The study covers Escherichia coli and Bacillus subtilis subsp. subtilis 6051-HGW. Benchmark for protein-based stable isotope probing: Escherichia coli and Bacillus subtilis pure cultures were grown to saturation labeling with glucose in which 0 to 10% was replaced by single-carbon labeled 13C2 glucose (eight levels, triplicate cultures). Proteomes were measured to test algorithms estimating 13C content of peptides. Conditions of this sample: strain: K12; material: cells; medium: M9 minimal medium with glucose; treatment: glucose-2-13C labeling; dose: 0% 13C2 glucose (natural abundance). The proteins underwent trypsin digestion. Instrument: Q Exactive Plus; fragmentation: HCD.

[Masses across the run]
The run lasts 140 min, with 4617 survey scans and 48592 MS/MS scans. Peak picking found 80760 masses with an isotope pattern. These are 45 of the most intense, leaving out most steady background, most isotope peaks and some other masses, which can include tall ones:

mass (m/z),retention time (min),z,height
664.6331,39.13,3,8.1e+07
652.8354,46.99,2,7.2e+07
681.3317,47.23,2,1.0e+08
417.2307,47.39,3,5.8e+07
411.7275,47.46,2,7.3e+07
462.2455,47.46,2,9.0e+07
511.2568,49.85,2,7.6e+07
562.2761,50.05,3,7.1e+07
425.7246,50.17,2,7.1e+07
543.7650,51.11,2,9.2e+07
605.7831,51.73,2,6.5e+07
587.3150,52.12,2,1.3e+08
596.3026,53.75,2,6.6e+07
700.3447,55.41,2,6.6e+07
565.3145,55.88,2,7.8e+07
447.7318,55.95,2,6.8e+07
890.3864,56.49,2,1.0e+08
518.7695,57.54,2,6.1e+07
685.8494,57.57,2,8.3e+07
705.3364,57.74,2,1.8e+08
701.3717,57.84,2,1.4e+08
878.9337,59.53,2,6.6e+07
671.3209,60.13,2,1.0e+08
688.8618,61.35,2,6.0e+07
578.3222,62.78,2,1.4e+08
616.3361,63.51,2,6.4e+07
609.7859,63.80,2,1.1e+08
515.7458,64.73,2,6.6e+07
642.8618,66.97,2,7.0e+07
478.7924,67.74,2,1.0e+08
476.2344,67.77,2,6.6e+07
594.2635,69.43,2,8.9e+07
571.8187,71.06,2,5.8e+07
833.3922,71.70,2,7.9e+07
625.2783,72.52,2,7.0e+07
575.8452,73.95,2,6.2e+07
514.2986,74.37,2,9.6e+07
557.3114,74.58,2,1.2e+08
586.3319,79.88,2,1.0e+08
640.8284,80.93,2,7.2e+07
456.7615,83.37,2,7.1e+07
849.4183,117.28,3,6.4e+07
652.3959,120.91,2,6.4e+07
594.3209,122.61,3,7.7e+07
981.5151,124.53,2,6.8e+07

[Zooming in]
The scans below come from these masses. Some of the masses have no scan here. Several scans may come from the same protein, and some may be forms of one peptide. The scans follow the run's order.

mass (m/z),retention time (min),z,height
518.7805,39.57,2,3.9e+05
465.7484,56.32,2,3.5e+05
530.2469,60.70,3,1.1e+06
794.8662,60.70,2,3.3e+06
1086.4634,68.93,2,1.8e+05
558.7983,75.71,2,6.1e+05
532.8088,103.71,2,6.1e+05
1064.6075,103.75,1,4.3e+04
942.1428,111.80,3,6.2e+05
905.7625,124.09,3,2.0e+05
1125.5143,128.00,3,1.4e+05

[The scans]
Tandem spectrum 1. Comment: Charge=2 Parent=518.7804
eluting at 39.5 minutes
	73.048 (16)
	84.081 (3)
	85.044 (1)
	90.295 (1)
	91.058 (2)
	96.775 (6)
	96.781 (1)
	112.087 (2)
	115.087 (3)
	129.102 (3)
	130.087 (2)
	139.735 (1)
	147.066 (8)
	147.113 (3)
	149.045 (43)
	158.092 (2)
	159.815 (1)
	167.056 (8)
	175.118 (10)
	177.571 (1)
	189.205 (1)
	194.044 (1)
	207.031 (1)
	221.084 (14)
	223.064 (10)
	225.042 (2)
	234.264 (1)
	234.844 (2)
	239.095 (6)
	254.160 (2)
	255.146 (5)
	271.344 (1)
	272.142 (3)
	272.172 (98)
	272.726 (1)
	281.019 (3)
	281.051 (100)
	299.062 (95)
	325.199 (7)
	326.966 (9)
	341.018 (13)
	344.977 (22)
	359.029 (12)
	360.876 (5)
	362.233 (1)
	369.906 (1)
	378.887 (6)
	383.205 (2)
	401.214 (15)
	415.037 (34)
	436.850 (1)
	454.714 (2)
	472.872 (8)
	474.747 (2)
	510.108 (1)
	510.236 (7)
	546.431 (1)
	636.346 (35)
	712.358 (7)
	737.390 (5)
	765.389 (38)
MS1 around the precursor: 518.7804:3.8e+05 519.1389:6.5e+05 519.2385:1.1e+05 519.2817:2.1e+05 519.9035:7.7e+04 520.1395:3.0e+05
Likeliest peptide: APRPVDEPR
Probability correct: 0.98
Alternative assignments: none
Source protein: ATP-dependent zinc metalloprotease FtsH (ftsH, P0AAI3)
Explained peaks: y(2)+ at 272.172, b(7)+ at 765.389, b(6)+ at 636.346, y(3)+ at 401.214, y(1)+ at 175.118, y(6)+ at 712.358, b(3)+ at 325.199, y(2)-NH3+ at 255.146, a(7)+ at 737.390, y(2)-H2O+ at 254.160, y(8)-NH3++ at 474.747, imm R-NH3 at 112.087, y(3)-H2O+ at 383.205, y(1)-NH3+ at 158.092

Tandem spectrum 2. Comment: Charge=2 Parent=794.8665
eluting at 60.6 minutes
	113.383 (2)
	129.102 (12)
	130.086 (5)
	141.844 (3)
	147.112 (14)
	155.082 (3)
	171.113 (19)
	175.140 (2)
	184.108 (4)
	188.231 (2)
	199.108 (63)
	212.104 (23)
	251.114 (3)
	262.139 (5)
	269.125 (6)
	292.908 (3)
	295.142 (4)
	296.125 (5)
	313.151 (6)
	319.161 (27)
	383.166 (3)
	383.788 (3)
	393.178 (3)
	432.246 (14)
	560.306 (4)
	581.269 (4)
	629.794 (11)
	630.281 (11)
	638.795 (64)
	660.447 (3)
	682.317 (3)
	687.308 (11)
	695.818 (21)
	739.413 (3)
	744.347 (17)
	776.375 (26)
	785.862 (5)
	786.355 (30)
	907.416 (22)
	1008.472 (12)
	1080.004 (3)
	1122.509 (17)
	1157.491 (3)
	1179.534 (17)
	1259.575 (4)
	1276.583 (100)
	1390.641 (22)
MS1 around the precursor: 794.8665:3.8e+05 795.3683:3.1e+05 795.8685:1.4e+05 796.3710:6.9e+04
Likeliest peptide: TPNPGNTMSEQLGDK
Probability correct: 0.99
Alternative assignments: none
Source protein: ATP-dependent zinc metalloprotease FtsH (ftsH, P0AAI3)
Explained peaks: y(12)+ at 1276.583, y(12)++ at 638.795, b(2)+ at 199.108, precursor-NH3++ at 786.355, y(3)+ at 319.161, y(7)+ at 776.375, int PN at 212.104, y(8)+ at 907.416, y(13)+ at 1390.641, y(13)++ at 695.818, a(2)+ at 171.113, y(14)++ at 744.347, y(11)+ at 1179.534, y(10)+ at 1122.509, y(1)+ at 147.112, y(4)+ at 432.246, y(9)+ at 1008.472, y(1)-H2O+ at 129.102, y(12)-NH3++ at 630.281, y(13)-NH3++ at 687.308, y(12)-H2O++ at 629.794, int NPG at 269.125, b(3)+ at 313.151, y(1)-NH3+ at 130.086, b(3)-NH3+ at 296.125, precursor-H2O++ at 785.862, y(2)+ at 262.139, y(5)+ at 560.306, b(3)-H2O+ at 295.142, y(12)-NH3+ at 1259.575, int PN-CO at 184.108, b(6)+ at 581.269, int PG at 155.082, b(11)+ at 1157.491, b(4)-NH3+ at 393.178, int NPGN at 383.166, b(7)+ at 682.317

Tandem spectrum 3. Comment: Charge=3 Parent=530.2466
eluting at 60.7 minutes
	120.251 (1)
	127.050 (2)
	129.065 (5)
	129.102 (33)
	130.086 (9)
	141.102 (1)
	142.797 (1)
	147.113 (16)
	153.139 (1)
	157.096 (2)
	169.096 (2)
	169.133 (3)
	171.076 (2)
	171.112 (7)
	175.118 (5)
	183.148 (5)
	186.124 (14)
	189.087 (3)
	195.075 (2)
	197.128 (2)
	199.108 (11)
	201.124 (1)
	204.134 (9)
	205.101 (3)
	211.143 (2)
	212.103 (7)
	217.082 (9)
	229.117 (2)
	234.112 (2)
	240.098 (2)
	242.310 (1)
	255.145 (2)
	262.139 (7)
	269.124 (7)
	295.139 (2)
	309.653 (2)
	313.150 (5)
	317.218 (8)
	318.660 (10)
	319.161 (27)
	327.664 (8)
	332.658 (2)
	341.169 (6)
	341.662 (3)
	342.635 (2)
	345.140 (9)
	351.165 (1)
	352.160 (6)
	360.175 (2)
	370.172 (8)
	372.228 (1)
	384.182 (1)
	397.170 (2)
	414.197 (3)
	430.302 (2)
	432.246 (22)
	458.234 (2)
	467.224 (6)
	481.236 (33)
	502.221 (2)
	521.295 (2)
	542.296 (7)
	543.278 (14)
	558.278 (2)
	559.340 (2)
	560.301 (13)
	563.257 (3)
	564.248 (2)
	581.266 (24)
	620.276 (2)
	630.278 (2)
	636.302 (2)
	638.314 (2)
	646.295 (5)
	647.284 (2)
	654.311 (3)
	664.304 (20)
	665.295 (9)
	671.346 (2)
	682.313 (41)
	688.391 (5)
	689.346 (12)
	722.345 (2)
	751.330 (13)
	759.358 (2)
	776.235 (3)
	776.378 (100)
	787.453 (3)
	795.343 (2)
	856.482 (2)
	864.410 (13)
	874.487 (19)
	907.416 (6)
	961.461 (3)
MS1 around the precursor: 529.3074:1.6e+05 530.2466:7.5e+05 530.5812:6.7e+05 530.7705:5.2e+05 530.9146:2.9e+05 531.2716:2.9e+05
Same neutral mass as scan 2, at another charge and at about the same time. Recurring here: scan 2's b(7)+, y(1)+, y(2)+, y(3)+, y(4)+, y(5)+, y(7)+ and y(8)+.
Likeliest peptide: TPNPGNTMSEQLGDK
Probability correct: 0.99
Alternative assignments: none
Source protein: ATP-dependent zinc metalloprotease FtsH (ftsH, P0AAI3)
Explained peaks: y(7)+ at 776.378, b(7)+ at 682.313, y(1)-H2O+ at 129.102, y(3)+ at 319.161, b(6)+ at 581.266, y(4)+ at 432.246, b(7)-H2O+ at 664.304, y(1)+ at 147.113, y(5)-NH3+ at 543.278, y(5)+ at 560.301, y(6)+ at 689.346, b(2)+ at 199.108, int SE at 217.082, int SEQ at 345.140, y(1)-NH3+ at 130.086, int PGNT at 370.172, y(2)+ at 262.139, y(5)-H2O+ at 542.296, int PN at 212.103, a(2)+ at 171.112, int NPG at 269.124, y(8)+ at 907.416, b(5)+ at 467.224, b(3)+ at 313.150, b(6)-H2O+ at 563.257, int QLGD at 414.197, int SE-CO at 189.087, y(12)-NH3++ at 630.278, b(8)-H2O+ at 795.343, y(7)-NH3+ at 759.358, b(3)-H2O+ at 295.139
Another precursor seems to contribute: VPLDDC[Carbamidomethyl]TIK, 2+, precursor 530.77. Ions: b(2)+ at 197.128, y(5)+ at 636.302, y(6)+ at 751.330, y(7)+ at 864.410, y(8)+ at 961.461

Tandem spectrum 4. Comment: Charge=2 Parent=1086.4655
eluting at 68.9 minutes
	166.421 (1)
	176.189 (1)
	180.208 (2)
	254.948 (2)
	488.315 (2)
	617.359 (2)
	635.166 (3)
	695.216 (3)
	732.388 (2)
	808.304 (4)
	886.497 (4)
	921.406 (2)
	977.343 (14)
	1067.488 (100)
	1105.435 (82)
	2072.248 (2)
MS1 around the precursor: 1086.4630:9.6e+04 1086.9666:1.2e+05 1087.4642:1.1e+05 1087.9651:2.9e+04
Likeliest peptide: no reliable match

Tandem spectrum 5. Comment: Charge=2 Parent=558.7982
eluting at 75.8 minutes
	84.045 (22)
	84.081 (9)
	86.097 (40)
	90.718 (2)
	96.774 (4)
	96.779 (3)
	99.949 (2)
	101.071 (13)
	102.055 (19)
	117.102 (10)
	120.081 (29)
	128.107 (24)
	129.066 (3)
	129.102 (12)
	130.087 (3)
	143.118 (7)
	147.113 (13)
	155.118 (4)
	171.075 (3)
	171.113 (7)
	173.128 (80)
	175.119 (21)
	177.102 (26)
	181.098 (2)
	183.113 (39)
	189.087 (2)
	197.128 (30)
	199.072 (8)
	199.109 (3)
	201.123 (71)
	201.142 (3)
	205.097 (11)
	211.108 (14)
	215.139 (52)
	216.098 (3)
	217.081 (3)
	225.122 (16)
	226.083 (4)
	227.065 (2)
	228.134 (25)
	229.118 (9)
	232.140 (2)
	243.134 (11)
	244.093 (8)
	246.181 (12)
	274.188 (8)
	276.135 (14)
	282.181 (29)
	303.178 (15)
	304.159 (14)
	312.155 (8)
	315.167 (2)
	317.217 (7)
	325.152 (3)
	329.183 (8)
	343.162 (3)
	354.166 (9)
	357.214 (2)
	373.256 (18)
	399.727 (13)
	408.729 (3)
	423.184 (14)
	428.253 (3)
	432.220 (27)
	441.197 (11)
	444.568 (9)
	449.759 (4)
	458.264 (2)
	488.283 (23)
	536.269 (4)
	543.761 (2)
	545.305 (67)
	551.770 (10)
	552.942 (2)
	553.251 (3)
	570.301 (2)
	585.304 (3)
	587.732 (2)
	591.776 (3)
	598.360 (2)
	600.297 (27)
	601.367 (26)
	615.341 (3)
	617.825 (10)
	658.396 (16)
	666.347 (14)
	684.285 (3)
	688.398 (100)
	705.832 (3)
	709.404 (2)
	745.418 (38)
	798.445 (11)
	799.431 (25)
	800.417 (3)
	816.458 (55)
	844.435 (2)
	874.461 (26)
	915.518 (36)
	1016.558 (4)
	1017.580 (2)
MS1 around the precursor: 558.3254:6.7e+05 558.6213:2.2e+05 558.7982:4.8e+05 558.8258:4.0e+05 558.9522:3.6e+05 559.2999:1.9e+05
Likeliest peptide: EIESIIEAGR
Probability correct: 0.99
Alternative assignments: none
Source protein: Ribosomal large subunit pseudouridine synthase B (rluB, Q8X4Q8)
Explained peaks: y(5)+ at 545.305, a(2)+ at 215.139, imm L/I at 86.097, y(7)+ at 745.418, y(4)+ at 432.220, y(8)+ at 874.461, imm E-H2O at 84.045, y(1)+ at 175.119, a(1)+ at 102.055, b(2)-H2O+ at 225.122, y(3)+ at 303.178, b(4)-H2O+ at 441.197, b(2)+ at 243.134, b(3)-H2O+ at 354.166, y(2)+ at 232.140
Another precursor seems to contribute: VTVQSLDVVR, 2+, precursor 558.32. Ions: b(2)+ at 201.123, y(2)+ at 274.188, y(3)+ at 373.256, b(4)+ at 428.253, y(4)+ at 488.283, y(5)+ at 601.367, y(6)+ at 688.398, y(7)+ at 816.458

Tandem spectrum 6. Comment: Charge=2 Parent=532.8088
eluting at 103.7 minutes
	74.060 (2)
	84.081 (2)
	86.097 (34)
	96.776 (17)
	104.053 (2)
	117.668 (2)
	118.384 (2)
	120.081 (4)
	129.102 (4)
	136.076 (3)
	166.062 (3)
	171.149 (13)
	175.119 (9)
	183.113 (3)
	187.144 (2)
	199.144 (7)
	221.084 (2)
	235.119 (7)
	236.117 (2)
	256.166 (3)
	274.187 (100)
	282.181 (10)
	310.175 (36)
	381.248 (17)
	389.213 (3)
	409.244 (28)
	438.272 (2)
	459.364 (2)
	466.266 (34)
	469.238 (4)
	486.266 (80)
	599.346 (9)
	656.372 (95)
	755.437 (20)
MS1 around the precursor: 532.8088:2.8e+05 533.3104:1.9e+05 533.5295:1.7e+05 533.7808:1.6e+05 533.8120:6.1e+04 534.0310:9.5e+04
Likeliest peptide: [Gln->pyro-Glu]-QVVVGLPDVR
Probability correct: 0.99
Alternative assignments: none
Source protein: ATP-dependent zinc metalloprotease FtsH (ftsH, P0AAI3)
Explained peaks: y(2)+ at 274.187, y(6)+ at 656.372, y(4)+ at 486.266, b(3)+ at 310.175, imm L/I at 86.097, b(5)+ at 466.266, b(4)+ at 409.244, y(7)+ at 755.437, a(4)+ at 381.248, int VV-CO at 171.149, a(3)+ at 282.181, y(5)+ at 599.346, y(1)+ at 175.119, int VV at 199.144, y(4)-NH3+ at 469.238, int VVG at 256.166, a(2)+ at 183.113, y(3)+ at 389.213, a(5)+ at 438.272

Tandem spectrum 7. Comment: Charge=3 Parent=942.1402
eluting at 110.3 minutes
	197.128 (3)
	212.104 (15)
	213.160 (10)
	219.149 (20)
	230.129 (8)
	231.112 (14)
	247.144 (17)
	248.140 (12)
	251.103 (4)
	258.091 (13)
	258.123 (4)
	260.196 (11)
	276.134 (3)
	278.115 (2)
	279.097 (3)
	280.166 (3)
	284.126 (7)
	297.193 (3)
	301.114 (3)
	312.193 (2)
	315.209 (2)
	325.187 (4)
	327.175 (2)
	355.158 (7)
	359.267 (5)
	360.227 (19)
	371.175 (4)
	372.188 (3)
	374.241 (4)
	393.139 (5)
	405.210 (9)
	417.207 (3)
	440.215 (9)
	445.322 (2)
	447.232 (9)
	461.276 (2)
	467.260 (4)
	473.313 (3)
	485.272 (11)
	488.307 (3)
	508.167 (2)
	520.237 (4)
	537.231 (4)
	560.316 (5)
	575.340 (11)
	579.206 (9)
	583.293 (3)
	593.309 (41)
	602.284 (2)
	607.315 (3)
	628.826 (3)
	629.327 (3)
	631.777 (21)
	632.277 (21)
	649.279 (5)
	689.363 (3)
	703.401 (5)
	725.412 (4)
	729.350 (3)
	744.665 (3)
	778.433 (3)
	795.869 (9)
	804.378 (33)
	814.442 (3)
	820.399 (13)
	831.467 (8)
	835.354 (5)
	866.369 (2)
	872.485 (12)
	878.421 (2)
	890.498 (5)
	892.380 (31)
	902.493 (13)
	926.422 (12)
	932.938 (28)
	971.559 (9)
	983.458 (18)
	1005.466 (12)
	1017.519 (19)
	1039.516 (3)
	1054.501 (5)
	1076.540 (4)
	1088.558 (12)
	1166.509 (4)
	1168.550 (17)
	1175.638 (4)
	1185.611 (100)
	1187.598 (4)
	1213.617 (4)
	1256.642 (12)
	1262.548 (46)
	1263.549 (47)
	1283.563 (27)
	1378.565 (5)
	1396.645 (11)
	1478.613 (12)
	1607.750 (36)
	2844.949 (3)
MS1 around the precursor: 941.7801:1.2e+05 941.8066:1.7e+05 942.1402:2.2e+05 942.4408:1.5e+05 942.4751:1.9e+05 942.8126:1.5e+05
Likeliest peptide: no reliable match
Some peaks fit a peptide that may have been co-isolated: FVLLTSGATVADYNDAPADAQQSEVLK, 3+, precursor 941.81. Ions: b(2)+ at 247.144, y(2)+ at 260.196, y(3)+ at 359.267, b(3)+ at 360.227, b(4)+ at 473.313, y(4)+ at 488.307, y(5)+ at 575.340, y(6)+ at 703.401, b(9)+ at 890.498, y(8)+ at 902.493, y(9)+ at 1017.519, y(10)+ at 1088.558, b(12)+ at 1175.638, y(11)+ at 1185.611, y(12)+ at 1256.642

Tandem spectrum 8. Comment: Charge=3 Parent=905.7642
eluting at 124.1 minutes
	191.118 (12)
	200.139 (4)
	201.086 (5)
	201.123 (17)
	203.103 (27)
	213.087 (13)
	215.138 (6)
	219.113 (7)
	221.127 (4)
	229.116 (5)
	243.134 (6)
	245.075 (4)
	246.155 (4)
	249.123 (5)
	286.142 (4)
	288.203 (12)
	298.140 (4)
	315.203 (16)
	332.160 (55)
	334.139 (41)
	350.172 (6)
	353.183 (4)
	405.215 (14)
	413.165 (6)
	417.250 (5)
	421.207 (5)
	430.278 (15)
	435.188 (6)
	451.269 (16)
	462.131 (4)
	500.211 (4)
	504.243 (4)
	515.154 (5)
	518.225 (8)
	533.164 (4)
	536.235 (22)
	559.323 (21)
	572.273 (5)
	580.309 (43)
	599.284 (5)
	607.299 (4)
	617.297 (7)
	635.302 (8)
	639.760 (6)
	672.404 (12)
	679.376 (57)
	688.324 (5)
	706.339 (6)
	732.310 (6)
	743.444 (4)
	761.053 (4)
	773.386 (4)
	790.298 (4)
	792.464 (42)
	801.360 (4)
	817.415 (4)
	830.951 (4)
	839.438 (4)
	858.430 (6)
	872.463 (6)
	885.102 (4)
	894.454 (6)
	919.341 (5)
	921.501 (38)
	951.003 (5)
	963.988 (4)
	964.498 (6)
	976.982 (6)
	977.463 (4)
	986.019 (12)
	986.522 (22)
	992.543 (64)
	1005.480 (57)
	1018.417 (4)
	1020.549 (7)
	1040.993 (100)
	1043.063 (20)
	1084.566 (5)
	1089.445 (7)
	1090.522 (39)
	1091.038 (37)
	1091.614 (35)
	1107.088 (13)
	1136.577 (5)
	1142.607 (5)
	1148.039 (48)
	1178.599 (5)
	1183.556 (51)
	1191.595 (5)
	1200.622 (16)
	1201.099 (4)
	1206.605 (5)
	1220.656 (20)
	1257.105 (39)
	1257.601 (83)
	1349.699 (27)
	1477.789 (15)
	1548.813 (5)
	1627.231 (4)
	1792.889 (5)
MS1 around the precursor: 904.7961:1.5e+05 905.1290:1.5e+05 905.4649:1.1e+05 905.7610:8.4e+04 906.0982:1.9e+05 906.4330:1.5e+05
Likeliest peptide: TTFADVAGC[Carbamidomethyl]DEAKEEVAELVEYLR
Probability correct: 0.99
Alternative assignments: none
Source protein: ATP-dependent zinc metalloprotease FtsH (ftsH, P0AAI3)
Explained peaks: y(18)++ at 1040.993, y(22)++ 13C at 1257.601, y(8)+ at 992.543, y(17)++ at 1005.480, y(5)+ at 679.376, b(3)-H2O+ at 332.160, y(21)++ at 1183.556, y(20)++ at 1148.039, y(4)+ at 580.309, y(6)+ at 792.464, int FAD at 334.139, y(19)++ at 1090.522, y(22)++ at 1257.105, y(7)+ at 921.501, y(9)+ at 1091.614, y(11)+ at 1349.699, b(2)+ at 203.103, b(5)+ at 536.235, y(10)+ at 1220.656, int EV-CO at 201.123, y(3)+ at 451.269, y(12)+ at 1477.789, y(2)+ at 288.203, int FA-CO at 191.118, b(6)+ at 635.302, b(5)-H2O+ at 518.225, b(6)-H2O+ at 617.297, int FA at 219.113, b(3)+ at 350.172, b(7)+ at 706.339, int EL at 243.134, int TFAD at 435.188, y(16)++ at 976.982, int EL-CO at 215.138, b(4)+ at 421.207, int TF at 249.123, b(7)-H2O+ at 688.324, y(15)+ at 1792.889, y(13)+ at 1548.813, int EV at 229.116, int EA at 201.086, int TF-CO at 221.127, y(14)++ at 839.438, int AK at 200.139, int DE at 245.075, int GC[Carbamidomethyl]DE at 462.131, int ADV at 286.142

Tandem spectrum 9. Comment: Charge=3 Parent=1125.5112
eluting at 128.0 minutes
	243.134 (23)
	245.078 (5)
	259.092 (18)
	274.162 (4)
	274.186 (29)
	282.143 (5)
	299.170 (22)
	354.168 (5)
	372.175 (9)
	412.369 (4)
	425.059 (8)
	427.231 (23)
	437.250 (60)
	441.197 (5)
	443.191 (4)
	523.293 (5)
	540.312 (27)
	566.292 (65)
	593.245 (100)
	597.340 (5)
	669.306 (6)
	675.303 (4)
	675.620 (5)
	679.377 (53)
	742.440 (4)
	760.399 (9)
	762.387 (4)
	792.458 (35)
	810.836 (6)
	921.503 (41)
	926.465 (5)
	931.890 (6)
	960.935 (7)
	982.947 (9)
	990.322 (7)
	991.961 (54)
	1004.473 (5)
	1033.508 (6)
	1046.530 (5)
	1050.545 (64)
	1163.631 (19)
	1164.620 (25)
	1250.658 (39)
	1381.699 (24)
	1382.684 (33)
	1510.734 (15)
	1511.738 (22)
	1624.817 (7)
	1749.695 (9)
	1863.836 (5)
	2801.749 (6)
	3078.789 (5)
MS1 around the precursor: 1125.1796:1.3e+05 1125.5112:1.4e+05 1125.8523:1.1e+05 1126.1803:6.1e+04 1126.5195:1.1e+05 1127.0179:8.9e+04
Likeliest peptide: NIAQLGYDEDEDQEELEMSLEEIIEYVR selected as M+2
Probability correct: 0.70
Alternative assignments: NIAQLGYDEDEDQ[Deamidated]EELEMSLEEIIEYVR selected as M+1, 0.20
The 1 Da shift has two readings: isotope or deamidation.
Source protein: UPF0149 protein YgfB (ygfB, P0A8C6)
Explained peaks (best match): y(4)+ at 566.292, y(8)+ at 1050.545, y(3)+ at 437.250, y(5)+ at 679.377, y(7)+ at 921.503, y(10)+ at 1250.658, y(6)+ at 792.458, y(2)+ at 274.186, b(5)+ at 540.312, y(11)+ at 1381.699, int EL at 243.134, b(4)+ at 427.231, y(12)+ 13C at 1511.738, b(3)+ at 299.170, y(9)+ at 1163.631, int EE at 259.092, y(12)+ at 1510.734, b(15)+ at 1749.695, int EEL at 372.175, b(7)+ at 760.399, y(8)-NH3+ at 1033.508, int EEL-H2O at 354.168, b(5)-NH3+ at 523.293, b(6)+ at 597.340, b(9)+ at 1004.473, int DE at 245.078, b(3)-NH3+ at 282.143

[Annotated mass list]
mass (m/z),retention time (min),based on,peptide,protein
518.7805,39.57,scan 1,APRPVDEPR,ftsH
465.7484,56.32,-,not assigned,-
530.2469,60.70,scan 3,TPNPGNTMSEQLGDK,ftsH
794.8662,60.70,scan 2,TPNPGNTMSEQLGDK,ftsH
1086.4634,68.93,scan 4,not assigned,-
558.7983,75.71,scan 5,EIESIIEAGR,rluB
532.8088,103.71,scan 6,[Gln->pyro-Glu]-QVVVGLPDVR,ftsH
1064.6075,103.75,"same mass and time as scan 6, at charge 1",[Gln->pyro-Glu]-QVVVGLPDVR,ftsH
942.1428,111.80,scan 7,not assigned,-
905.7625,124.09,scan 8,TTFADVAGC[Carbamidomethyl]DEAKEEVAELVEYLR,ftsH
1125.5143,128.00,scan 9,NIAQLGYDEDEDQEELEMSLEEIIEYVR selected as M+2 (uncertain),ygfB

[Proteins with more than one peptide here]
- Scans 1, 2, 3, 6 and 8: 4 peptides of ATP-dependent zinc metalloprotease FtsH (ftsH, P0AAI3). These scans cover residues 149-172, 316-325 and 621-644 of its 644 residues.